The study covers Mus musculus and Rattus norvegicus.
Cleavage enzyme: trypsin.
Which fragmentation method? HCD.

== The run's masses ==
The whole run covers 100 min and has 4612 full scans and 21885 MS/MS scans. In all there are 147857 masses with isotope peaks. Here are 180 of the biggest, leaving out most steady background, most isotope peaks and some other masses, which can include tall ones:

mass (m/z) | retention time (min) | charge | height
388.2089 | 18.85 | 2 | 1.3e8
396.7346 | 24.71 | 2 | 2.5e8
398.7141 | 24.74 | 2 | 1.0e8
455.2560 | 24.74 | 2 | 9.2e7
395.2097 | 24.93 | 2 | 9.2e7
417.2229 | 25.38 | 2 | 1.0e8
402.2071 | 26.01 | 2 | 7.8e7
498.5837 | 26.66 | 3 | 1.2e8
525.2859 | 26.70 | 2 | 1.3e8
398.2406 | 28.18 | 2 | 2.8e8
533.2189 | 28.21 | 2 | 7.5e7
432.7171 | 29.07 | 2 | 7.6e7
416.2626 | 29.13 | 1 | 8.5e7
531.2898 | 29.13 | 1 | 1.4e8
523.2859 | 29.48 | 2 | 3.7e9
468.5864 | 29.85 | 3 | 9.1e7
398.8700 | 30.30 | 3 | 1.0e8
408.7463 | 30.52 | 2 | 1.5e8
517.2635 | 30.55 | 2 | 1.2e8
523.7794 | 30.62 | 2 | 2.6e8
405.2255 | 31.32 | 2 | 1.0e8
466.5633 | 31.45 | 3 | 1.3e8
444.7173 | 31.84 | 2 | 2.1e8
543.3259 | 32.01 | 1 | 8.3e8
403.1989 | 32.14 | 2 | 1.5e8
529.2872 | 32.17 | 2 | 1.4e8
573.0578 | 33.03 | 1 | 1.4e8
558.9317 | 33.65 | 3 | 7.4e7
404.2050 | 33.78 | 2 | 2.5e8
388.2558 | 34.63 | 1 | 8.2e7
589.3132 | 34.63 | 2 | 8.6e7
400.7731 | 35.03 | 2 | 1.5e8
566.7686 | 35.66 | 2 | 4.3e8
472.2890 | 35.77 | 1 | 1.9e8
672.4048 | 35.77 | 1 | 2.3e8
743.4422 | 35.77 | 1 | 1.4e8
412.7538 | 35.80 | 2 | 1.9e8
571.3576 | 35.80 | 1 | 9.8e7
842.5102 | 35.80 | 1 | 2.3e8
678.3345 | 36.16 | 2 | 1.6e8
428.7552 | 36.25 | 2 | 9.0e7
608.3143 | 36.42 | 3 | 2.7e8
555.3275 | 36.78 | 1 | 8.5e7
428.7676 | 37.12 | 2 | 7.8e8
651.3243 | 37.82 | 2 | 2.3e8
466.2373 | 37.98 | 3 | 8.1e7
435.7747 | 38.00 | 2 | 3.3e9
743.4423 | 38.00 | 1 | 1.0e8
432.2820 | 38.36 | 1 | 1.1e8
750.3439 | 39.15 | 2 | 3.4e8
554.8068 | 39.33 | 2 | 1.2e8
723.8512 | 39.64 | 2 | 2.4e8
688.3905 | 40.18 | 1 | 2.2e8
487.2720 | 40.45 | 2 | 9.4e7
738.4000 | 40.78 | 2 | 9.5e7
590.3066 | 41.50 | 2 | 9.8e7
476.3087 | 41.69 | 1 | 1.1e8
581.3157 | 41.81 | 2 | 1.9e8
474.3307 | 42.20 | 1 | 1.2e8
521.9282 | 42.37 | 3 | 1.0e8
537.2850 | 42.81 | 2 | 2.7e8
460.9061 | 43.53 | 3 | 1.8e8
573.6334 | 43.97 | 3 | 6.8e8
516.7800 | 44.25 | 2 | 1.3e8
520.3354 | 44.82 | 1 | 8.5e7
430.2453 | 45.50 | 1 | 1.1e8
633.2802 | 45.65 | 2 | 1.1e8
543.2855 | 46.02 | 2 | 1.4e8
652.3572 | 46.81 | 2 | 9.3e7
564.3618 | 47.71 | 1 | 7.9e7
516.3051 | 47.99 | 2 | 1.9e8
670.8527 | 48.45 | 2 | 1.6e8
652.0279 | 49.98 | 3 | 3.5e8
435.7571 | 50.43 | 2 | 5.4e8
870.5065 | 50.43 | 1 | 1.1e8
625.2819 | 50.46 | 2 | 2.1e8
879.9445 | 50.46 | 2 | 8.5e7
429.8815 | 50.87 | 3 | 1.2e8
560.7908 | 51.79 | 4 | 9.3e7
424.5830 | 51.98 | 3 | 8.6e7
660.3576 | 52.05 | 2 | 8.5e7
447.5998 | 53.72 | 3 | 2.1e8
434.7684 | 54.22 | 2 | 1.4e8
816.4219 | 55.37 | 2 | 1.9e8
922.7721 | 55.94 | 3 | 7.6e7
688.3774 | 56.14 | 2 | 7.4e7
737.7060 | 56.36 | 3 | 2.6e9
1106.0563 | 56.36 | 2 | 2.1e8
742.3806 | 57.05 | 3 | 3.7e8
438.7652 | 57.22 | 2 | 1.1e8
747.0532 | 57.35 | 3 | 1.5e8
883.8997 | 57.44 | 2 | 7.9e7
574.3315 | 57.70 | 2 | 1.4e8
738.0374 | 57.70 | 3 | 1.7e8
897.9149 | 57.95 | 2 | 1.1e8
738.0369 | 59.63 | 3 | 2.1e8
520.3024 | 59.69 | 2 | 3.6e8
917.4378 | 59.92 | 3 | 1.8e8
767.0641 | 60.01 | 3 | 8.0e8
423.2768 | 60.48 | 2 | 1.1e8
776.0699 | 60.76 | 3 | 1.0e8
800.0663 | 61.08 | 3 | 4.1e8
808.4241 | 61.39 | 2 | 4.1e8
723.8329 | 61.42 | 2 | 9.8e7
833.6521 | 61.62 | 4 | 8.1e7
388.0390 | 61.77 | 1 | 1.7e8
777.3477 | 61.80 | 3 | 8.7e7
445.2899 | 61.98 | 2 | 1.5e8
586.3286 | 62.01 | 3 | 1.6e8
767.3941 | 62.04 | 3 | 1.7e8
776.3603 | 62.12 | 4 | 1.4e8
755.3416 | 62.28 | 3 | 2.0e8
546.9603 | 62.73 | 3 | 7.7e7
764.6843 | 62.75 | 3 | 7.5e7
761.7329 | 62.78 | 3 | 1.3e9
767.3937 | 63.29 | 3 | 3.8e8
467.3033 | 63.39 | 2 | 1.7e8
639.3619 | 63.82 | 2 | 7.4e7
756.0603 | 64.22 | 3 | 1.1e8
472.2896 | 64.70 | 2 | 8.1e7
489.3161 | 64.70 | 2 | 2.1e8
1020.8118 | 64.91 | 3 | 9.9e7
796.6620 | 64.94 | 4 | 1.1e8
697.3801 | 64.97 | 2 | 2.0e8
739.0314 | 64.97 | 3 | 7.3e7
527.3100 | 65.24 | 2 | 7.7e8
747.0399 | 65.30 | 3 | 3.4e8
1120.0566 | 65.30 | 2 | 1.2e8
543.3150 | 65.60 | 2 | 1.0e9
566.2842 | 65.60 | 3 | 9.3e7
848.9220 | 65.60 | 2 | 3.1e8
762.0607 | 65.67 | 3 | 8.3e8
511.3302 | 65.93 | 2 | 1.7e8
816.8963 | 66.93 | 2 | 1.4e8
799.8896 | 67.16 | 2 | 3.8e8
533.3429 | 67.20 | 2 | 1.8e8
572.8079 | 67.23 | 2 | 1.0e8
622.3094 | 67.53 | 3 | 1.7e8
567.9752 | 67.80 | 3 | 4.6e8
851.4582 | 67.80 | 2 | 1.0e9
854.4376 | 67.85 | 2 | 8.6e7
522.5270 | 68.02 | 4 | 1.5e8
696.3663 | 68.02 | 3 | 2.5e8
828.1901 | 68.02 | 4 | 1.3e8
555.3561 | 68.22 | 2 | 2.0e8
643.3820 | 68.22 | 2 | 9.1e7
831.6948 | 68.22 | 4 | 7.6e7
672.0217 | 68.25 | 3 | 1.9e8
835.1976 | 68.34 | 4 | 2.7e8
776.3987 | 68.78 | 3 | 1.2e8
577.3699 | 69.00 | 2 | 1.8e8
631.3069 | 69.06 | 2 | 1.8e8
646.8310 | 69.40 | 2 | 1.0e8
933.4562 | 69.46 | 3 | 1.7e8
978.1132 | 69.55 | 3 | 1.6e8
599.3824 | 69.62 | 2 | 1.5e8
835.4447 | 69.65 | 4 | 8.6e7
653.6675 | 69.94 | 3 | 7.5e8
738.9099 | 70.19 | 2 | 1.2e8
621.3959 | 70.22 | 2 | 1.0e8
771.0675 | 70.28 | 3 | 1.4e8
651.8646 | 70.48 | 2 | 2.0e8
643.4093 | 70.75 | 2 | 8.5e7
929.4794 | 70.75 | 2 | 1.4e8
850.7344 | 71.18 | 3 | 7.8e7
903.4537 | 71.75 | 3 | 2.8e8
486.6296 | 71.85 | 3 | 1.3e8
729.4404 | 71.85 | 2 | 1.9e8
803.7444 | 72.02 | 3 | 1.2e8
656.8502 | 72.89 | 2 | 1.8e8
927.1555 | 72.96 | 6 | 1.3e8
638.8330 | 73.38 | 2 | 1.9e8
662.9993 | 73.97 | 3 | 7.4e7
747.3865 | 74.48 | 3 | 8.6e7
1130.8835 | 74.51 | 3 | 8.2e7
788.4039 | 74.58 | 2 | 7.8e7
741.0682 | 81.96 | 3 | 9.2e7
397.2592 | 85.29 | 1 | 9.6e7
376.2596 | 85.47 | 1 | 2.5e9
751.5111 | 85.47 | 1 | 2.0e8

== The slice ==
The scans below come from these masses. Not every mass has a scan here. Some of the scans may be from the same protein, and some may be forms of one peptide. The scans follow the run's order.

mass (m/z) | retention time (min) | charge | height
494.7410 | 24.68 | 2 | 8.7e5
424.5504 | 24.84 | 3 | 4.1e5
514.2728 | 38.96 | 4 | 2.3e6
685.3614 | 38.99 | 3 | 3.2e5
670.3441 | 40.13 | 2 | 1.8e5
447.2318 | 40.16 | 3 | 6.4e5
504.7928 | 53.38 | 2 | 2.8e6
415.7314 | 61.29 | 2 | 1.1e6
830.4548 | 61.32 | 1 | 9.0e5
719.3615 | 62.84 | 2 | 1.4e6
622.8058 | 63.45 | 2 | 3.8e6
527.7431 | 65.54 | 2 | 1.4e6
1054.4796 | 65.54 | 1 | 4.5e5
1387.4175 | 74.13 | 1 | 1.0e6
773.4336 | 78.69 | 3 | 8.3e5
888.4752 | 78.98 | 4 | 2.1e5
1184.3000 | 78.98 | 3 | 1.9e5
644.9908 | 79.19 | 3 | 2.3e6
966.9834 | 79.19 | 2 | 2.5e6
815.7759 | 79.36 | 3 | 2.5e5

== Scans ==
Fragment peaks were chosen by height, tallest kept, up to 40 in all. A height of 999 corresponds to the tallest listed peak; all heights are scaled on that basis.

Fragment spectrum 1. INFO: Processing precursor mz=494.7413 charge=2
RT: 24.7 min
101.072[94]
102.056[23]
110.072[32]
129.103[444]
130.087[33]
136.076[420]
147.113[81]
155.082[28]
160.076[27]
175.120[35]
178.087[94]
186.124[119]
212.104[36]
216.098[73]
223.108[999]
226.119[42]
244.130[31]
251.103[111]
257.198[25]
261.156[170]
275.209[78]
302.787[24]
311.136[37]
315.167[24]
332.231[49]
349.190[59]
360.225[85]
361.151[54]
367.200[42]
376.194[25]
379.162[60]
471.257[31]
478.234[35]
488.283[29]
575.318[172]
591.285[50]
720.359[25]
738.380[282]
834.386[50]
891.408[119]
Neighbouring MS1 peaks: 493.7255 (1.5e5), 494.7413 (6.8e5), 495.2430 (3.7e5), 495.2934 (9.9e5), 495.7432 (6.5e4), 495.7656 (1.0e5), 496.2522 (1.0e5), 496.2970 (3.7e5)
First choice: SYYSQVNK (prob. 0.99)
Ions assigned: 223.108 (a2+), 129.103 (y1-H2O+), 136.076 (Imm-Y), 738.380 (y6+), 575.318 (y5+), 261.156 (y2+), 251.103 (b2+), 101.072 (Imm-Q), 360.225 (y3+), 147.113 (y1+), 216.098 (int SQ), 379.162 (int YSQ), 361.151 (int YSQ-H2O), 478.234 (int YSQV), 130.087 (y1-NH3+), 471.257 (y4-NH3+), 244.130 (y2-NH3+), 488.283 (y4+), 315.167 (int SQV)

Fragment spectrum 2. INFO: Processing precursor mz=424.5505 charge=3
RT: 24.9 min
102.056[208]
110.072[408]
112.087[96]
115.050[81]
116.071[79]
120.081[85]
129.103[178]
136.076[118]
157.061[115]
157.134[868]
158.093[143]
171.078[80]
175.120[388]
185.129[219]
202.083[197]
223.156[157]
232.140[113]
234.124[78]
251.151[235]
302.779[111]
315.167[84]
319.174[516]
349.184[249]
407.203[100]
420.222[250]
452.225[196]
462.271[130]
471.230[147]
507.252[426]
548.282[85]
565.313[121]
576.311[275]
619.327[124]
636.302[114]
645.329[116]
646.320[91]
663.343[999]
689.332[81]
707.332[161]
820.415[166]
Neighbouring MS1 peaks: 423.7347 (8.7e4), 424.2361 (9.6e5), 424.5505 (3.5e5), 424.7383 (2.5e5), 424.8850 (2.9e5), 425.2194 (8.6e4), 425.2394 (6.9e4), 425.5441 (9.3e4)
First choice: SNLHIAESTSGR (prob. 0.99)
Ions assigned: 319.174 (y3+), 507.252 (y5+), 110.072 (Imm-H), 175.120 (y1+), 420.222 (y4+), 251.151 (int LH), 102.056 (Imm-E), 202.083 (b2+), 452.225 (b4+), 820.415 (y8+), 707.332 (y7+), 223.156 (int LH-CO), 158.093 (y1-NH3+), 619.327 (b6-NH3+), 565.313 (b5+), 636.302 (y6+), 232.140 (y2+), 112.087 (Imm-R-NH3), 548.282 (b5-NH3+), 315.167 (b3+), 689.332 (y7-H2O+)
Looks chimeric with: ALSNLSSR, 2+, precursor 424.24. Ions: 185.129 (b2+), 349.184 (y3+), 462.271 (y4+), 576.311 (y5+), 663.343 (y6+)

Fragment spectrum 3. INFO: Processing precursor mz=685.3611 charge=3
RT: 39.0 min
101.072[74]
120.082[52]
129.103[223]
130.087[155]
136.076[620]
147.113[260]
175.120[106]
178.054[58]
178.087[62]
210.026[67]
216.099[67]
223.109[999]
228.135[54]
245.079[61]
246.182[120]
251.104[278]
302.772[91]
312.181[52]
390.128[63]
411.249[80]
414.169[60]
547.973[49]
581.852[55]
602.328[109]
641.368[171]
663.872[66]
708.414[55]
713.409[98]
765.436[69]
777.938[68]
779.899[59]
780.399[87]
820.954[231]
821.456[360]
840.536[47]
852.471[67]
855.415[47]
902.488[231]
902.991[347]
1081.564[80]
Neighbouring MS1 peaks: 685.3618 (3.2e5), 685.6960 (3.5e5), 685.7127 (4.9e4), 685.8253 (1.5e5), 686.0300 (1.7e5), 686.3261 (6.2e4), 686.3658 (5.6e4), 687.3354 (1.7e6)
First choice: SYYSQVNKEDRPELVVK (prob. 0.99)
Ions assigned: 223.109 (a2+), 136.076 (Imm-Y), 821.456 (y14++ isotope), 902.991 (y15++ isotope), 251.104 (b2+), 147.113 (y1+), 820.954 (y14++), 902.488 (y15++), 129.103 (y1-H2O+), 130.087 (y1-NH3+), 246.182 (y2+), 713.409 (y12++), 101.072 (Imm-Q), 216.099 (int SQ), 663.872 (y11++), 245.079 (int ED), 414.169 (b3+), 228.135 (int QV), 840.536 (y7+), 855.415 (b14++)

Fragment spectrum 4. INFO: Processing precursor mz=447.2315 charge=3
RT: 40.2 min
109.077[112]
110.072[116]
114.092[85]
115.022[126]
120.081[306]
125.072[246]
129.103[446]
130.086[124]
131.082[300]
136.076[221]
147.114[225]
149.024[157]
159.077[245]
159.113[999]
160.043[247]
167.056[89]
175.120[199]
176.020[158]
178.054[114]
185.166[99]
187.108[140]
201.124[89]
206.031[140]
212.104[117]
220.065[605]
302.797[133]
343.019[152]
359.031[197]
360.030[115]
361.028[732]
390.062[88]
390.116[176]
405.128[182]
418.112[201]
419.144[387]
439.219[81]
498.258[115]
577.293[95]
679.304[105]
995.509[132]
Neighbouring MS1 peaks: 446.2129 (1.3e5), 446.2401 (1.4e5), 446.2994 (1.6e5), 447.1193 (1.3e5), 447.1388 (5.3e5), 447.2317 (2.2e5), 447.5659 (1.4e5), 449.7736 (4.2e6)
First choice: SVSAADLEKYEK (prob. 0.90)
Ions assigned: 159.113 (a2+), 129.103 (y1-H2O+), 147.114 (y1+), 136.076 (Imm-Y), 187.108 (b2+), 995.509 (y8+), 130.086 (y1-NH3+), 498.258 (y8++), 577.293 (y10++), 439.219 (y3+)

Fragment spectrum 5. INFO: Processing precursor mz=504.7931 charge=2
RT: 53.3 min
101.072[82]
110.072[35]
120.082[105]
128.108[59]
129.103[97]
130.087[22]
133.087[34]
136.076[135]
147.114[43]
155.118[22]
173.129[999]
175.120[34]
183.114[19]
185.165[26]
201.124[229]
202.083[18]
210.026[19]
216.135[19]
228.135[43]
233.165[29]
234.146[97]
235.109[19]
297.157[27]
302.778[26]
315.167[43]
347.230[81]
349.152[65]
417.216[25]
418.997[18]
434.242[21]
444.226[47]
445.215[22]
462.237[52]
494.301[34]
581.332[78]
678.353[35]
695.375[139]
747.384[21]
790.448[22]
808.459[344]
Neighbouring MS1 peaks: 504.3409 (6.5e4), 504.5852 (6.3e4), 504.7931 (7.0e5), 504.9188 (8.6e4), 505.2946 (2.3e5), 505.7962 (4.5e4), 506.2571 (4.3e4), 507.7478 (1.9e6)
First choice: TVLNSFLSK (prob. 0.99)
Ions assigned: 173.129 (a2+), 808.459 (y7+), 201.124 (b2+), 695.375 (y6+), 120.082 (Imm-F), 234.146 (y2+), 129.103 (y1-H2O+), 347.230 (y3+), 581.332 (y5+), 349.152 (int NSF), 462.237 (int LNSF), 315.167 (int LNS), 147.114 (y1+), 228.135 (int LN), 678.353 (y6-NH3+), 494.301 (y4+), 297.157 (int LNS-H2O), 130.087 (y1-NH3+), 790.448 (y7-H2O+), 183.114 (b2-H2O+), 216.135 (y2-H2O+), 235.109 (int SF), 202.083 (int NS)

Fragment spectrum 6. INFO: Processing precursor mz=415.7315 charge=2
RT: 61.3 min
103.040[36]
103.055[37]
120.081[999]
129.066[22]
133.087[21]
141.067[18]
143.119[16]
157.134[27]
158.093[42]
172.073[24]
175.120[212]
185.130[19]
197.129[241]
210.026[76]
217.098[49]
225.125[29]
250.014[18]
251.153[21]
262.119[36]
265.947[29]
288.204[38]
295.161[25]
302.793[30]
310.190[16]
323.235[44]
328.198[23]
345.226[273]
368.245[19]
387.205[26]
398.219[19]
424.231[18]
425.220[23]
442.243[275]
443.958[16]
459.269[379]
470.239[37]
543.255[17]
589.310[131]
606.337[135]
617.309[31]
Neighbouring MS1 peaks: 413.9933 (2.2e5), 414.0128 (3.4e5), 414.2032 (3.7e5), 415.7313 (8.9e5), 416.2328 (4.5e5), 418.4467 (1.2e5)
First choice: (pyro)-QLFNGLR (prob. 0.99)
Ions assigned: 120.081 (Imm-F), 459.269 (y4+), 442.243 (y4-NH3+), 345.226 (y3+), 197.129 (a2+), 175.120 (y1+), 606.337 (y5+), 589.310 (y5-NH3+), 158.093 (y1-NH3+), 288.204 (y2+), 262.119 (int FN), 225.125 (b2+), 295.161 (y5-NH3++), 172.073 (int NG), 328.198 (y3-NH3+), 543.255 (b5+)

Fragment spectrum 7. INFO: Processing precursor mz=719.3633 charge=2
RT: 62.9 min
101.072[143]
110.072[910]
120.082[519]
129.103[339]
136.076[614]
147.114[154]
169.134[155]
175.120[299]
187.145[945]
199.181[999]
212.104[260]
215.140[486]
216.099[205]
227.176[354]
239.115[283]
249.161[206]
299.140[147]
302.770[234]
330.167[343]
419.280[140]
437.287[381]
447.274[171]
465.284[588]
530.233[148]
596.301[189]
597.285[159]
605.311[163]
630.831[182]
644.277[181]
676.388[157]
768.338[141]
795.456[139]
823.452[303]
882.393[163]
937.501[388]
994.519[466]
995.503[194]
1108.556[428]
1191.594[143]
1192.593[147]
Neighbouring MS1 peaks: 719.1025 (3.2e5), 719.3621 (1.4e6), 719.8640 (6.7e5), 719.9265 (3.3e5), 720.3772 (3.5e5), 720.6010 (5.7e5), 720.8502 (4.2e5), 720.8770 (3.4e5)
First choice: none found

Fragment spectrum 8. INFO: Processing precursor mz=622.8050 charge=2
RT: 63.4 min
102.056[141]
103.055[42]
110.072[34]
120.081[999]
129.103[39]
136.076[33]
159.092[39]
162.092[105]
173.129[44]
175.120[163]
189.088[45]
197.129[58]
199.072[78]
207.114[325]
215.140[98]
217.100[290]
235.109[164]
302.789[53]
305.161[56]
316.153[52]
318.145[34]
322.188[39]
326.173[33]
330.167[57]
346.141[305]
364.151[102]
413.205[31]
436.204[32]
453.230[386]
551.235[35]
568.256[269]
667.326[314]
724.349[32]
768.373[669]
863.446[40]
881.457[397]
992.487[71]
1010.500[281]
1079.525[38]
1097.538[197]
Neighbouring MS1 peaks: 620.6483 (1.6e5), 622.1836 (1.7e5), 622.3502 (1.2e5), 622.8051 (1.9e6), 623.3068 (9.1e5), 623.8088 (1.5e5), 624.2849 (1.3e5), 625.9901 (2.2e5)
First choice: FSELTVDMFR (prob. 0.99)
Ions assigned: 120.081 (Imm-F), 768.373 (y6+), 881.457 (y7+), 453.230 (y3+), 207.114 (a2+), 667.326 (y5+), 346.141 (b3-H2O+), 217.100 (b2-H2O+), 1010.500 (y8+), 568.256 (y4+), 1097.538 (y9+), 235.109 (b2+), 175.120 (y1+), 102.056 (Imm-E), 364.151 (b3+), 215.140 (int LT), 992.487 (y8-H2O+), 197.129 (int LT-H2O), 330.167 (int SEL), 305.161 (y2-NH3+), 316.153 (int TVD), 863.446 (y7-H2O+), 322.188 (y2+), 1079.525 (y9-H2O+), 551.235 (y4-NH3+), 436.204 (y3-NH3+)

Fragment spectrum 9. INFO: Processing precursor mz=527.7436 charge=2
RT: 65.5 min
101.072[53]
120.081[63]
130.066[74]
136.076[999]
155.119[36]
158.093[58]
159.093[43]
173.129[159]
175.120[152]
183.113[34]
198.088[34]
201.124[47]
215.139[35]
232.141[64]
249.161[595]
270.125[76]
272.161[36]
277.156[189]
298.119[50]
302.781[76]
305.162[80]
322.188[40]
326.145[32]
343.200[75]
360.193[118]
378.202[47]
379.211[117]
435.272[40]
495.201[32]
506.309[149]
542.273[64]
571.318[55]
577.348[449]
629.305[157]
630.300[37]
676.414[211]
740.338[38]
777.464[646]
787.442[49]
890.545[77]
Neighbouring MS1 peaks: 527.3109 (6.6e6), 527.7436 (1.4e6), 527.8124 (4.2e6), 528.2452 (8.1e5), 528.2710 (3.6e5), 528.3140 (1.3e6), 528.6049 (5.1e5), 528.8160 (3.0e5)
First choice: (pyro)-QWQSYFGR (prob. 0.99)
Ions assigned: 136.076 (Imm-Y), 629.305 (y5+), 175.120 (y1+), 379.211 (y3+), 270.125 (a2+), 542.273 (y4+), 232.141 (y2+), 120.081 (Imm-F), 158.093 (y1-NH3+), 101.072 (Imm-Q), 298.119 (b2+), 159.093 (Imm-W), 740.338 (y6-NH3+), 495.201 (b4-H2O+)
Looks chimeric with: YLTVAAIFR, 2+, precursor 527.31. Ions: 277.156 (b2+), 322.188 (y2+), 378.202 (b3+), 435.272 (y3+), 506.309 (y4+), 577.348 (y5+), 676.414 (y6+), 777.464 (y7+), 890.545 (y8+)

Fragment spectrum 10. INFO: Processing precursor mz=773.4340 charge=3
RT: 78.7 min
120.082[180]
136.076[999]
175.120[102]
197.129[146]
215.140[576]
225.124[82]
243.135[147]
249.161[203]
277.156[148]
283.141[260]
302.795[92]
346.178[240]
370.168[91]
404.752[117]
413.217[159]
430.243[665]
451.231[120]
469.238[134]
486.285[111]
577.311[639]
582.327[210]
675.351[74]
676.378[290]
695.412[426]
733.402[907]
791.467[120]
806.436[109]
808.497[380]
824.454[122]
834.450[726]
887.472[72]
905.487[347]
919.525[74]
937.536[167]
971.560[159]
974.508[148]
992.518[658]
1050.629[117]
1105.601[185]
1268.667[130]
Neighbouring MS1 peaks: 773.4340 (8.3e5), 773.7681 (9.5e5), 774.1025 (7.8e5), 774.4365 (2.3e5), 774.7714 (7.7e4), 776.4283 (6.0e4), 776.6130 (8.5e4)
First choice: ELPANSVLLIYLSATGVFPTGR (prob. 0.99)
Ions assigned: 136.076 (Imm-Y), 733.402 (y7+), 834.450 (y8+), 430.243 (y4+), 992.518 (y10+), 577.311 (y5+), 215.140 (a2+), 905.487 (y9+), 676.378 (y6+), 283.141 (int PAN), 346.178 (int FPT), 582.327 (int PANSVL), 249.161 (int IY-CO), 1105.601 (y11+), 120.082 (Imm-F), 937.536 (b9+), 413.217 (y4-NH3+), 277.156 (int IY), 974.508 (y10-H2O+), 243.135 (b2+), 1268.667 (y12+), 824.454 (b8+), 1050.629 (b10+), 806.436 (b8-H2O+), 175.120 (y1+), 225.124 (b2-H2O+), 919.525 (b9-H2O+), 887.472 (y9-H2O+)

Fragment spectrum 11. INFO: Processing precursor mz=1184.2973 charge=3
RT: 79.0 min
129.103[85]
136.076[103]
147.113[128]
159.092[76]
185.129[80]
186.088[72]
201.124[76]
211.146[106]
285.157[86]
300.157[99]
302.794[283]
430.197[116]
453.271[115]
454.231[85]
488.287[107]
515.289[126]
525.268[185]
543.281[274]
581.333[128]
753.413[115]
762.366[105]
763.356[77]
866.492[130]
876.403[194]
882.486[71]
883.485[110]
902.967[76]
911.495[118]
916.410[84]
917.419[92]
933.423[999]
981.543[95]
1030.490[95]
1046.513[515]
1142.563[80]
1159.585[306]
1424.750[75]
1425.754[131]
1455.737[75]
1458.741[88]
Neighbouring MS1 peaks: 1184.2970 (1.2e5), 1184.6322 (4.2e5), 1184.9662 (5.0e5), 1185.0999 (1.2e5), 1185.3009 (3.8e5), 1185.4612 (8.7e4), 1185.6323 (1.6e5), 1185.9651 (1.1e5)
First choice: LAETGAPLLEQGMIVGQLSLADALIIGNC(cam)NNQVK (prob. 0.90)
Ions assigned: 933.423 (y8+), 1046.513 (y9+), 1159.585 (y10+), 543.281 (b6+), 876.403 (y7+), 525.268 (b6-H2O+), 866.492 (b9+), 581.333 (int PLLEQ), 147.113 (y1+), 430.197 (y7-NH3++), 453.271 (int PLLE), 753.413 (b8+), 488.287 (y4+), 211.146 (int PL), 762.366 (y6+), 300.157 (int LAD), 917.419 (y8-NH3+ isotope), 1458.741 (y13+), 285.157 (int VGQ), 454.231 (b5-H2O+), 129.103 (y1-H2O+), 916.410 (y8-NH3+), 185.129 (b2+), 1142.563 (y10-NH3+), 201.124 (int LS), 1424.750 (b14+), 186.088 (int QG)

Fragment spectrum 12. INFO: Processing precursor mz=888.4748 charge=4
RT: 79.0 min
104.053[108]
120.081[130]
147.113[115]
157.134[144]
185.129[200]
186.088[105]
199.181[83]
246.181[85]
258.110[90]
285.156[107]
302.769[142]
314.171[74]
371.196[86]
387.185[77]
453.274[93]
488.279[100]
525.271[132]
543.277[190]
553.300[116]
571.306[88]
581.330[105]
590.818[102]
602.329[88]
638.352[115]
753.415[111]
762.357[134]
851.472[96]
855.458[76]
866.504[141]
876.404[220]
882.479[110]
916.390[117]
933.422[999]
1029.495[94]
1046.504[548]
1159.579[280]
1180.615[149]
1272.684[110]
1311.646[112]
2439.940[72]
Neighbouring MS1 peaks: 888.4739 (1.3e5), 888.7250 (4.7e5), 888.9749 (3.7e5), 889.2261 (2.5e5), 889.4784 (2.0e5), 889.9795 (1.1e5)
The same neutral mass as scan 11, at another charge and at about the same time. Recurring here: scan 11's b9+, y1+, y4+, y6+, y7+, y8+, y9+ and y10+.
First choice: LAETGAPLLEQGMIVGQLSLADALIIGNC(cam)NNQVK (prob. 0.99)
Ions assigned: 933.422 (y8+), 1046.504 (y9+), 1159.579 (y10+), 876.404 (y7+), 185.129 (b2+), 543.277 (b6+), 1180.615 (b12+), 157.134 (a2+), 866.504 (b9+), 762.357 (y6+), 525.271 (b6-H2O+), 916.390 (y8-NH3+), 147.113 (y1+), 638.352 (int PLLEQG), 1311.646 (b13+), 753.415 (b8+), 1272.684 (y11+), 104.053 (Imm-M), 285.156 (int VGQ), 186.088 (int QG), 581.330 (int PLLEQ), 488.279 (y4+), 1029.495 (y9-NH3+), 453.274 (int PLLE), 258.110 (int EQ), 602.329 (y5+), 371.196 (int LEQ), 246.181 (y2+), 387.185 (int SLAD), 314.171 (b3+)

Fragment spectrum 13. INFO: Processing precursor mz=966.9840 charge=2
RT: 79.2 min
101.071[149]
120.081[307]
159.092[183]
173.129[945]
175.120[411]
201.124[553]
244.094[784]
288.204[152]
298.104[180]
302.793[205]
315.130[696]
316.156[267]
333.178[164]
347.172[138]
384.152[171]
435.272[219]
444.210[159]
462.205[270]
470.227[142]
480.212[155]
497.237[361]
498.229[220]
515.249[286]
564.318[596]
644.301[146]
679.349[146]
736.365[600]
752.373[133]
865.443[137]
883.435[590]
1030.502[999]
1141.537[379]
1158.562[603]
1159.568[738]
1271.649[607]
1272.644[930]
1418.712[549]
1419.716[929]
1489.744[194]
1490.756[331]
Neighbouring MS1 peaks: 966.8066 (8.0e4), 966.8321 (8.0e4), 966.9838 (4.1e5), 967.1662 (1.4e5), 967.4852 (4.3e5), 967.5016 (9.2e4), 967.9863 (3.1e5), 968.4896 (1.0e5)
First choice: SIDQAFLQFFGDEFLR (prob. 0.99)
Ions assigned: 1030.502 (y8+), 173.129 (a2+), 1272.644 (y10+ isotope), 1419.716 (y11+ isotope), 244.094 (int DQ), 1159.568 (y9+ isotope), 315.130 (int DQA), 1271.649 (y10+), 1158.562 (y9+), 736.365 (y6+), 564.318 (y4+), 883.435 (y7+), 201.124 (b2+), 1418.712 (y11+), 175.120 (y1+), 1141.537 (y9-NH3+), 497.237 (b5-H2O+), 1490.756 (y12+ isotope), 120.081 (Imm-F), 515.249 (b5+), 316.156 (b3+), 435.272 (y3+), 1489.744 (y12+), 444.210 (b4+), 288.204 (y2+), 101.071 (Imm-Q), 644.301 (b6-H2O+), 679.349 (y5+), 347.172 (int QAF)

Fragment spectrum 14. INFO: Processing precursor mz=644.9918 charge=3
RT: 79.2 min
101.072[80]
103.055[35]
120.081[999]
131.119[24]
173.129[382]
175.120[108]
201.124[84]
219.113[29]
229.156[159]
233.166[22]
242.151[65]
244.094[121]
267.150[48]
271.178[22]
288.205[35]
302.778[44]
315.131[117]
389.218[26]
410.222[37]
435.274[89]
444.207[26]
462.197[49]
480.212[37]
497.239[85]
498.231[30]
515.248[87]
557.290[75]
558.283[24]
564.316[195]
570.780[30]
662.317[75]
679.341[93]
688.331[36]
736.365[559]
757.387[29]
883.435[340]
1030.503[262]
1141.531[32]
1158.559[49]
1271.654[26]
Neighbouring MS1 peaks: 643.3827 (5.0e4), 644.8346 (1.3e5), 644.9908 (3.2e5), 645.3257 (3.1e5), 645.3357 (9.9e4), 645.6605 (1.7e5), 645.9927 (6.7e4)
Same neutral mass as scan 13, in a different charge state and at about the same time. The peaks in common include that scan's y3+, y4+, y5+, y6+, y7+, y8+, y9+ and y10+.
First choice: SIDQAFLQFFGDEFLR (prob. 0.99)
Ions assigned: 120.081 (Imm-F), 736.365 (y6+), 173.129 (a2+), 883.435 (y7+), 1030.503 (y8+), 564.316 (y4+), 244.094 (int DQ), 315.131 (int DQA), 175.120 (y1+), 679.341 (y5+), 435.274 (y3+), 515.248 (b5+), 497.239 (b5-H2O+), 201.124 (b2+), 101.072 (Imm-Q), 662.317 (b6+), 242.151 (int LQ), 462.197 (int DQAF), 1158.559 (y9+), 288.205 (y2+), 1141.531 (y9-NH3+), 570.780 (y9-H2O++), 757.387 (b7-H2O+), 219.113 (int AF), 389.218 (int FLQ), 1271.654 (y10+), 444.207 (b4+), 271.178 (y2-NH3+)

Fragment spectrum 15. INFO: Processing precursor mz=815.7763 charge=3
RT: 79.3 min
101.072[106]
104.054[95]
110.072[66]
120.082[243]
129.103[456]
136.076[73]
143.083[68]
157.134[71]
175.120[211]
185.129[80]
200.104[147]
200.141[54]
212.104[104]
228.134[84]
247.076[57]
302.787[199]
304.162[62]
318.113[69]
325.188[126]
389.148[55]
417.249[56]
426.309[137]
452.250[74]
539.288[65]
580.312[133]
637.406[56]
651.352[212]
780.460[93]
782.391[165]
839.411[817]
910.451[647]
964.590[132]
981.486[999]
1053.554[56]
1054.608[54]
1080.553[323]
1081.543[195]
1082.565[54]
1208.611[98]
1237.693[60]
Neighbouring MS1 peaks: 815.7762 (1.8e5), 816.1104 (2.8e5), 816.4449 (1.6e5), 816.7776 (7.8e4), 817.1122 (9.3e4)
First choice: ALKLPNLVDMAAQVAAGMAYIER (prob. 0.99)
Ions assigned: 981.486 (y9+), 839.411 (y7+), 910.451 (y8+), 1080.553 (y10+), 651.352 (y5+), 175.120 (y1+), 782.391 (y6+), 200.104 (int AQ), 426.309 (b4+), 580.312 (y4+), 964.590 (b9+), 325.188 (int LPN), 101.072 (Imm-Q), 212.104 (int PN), 1208.611 (y11+), 104.054 (Imm-M), 228.134 (int NL), 185.129 (b2+), 136.076 (Imm-Y), 157.134 (a2+), 318.113 (int DMA), 143.083 (int AA), 539.288 (int PNLVD), 304.162 (y2+), 1237.693 (b12+), 247.076 (int DM), 417.249 (y3+), 637.406 (b6+), 389.148 (int DMAA), 200.141 (int NL-CO)

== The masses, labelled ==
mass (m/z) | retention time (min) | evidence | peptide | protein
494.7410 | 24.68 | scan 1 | SYYSQVNK | Scai
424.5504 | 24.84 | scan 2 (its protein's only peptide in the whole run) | SNLHIAESTSGR | Mrpl22 (rests on one peptide)
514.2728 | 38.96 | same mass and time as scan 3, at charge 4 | SYYSQVNKEDRPELVVK | Scai
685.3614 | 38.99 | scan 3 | SYYSQVNKEDRPELVVK | Scai
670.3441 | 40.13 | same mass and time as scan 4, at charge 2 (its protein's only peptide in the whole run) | SVSAADLEKYEK | Katnal1 (rests on one peptide)
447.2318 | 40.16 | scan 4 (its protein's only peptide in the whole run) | SVSAADLEKYEK | Katnal1 (rests on one peptide)
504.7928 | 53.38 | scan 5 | TVLNSFLSK | Atp5po
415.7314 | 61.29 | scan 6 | (pyro)-QLFNGLR | Scai
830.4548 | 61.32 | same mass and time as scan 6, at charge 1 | (pyro)-QLFNGLR | Scai
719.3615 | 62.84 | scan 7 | not assigned | -
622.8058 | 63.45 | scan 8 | FSELTVDMFR | Scai
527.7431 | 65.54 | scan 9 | (pyro)-QWQSYFGR | Scai
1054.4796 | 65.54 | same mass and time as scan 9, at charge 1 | (pyro)-QWQSYFGR | Scai
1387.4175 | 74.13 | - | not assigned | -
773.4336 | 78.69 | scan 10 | ELPANSVLLIYLSATGVFPTGR | Scai
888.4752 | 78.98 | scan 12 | LAETGAPLLEQGMIVGQLSLADALIIGNC(cam)NNQVK | Scai
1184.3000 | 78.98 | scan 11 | LAETGAPLLEQGMIVGQLSLADALIIGNC(cam)NNQVK | Scai
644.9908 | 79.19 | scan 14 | SIDQAFLQFFGDEFLR | Scai
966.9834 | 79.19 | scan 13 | SIDQAFLQFFGDEFLR | Scai
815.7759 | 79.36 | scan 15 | ALKLPNLVDMAAQVAAGMAYIER | Fyn

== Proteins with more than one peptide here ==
- Scans 1, 3, 6, 8, 9, 10, 11, 12, 13 and 14: 8 peptides of Protein SCAI (Scai, Q8C8N2, Mus musculus). These scans cover residues 71-77, 86-93, 161-177, 256-299, 356-377 and 523-538 of its 606 residues.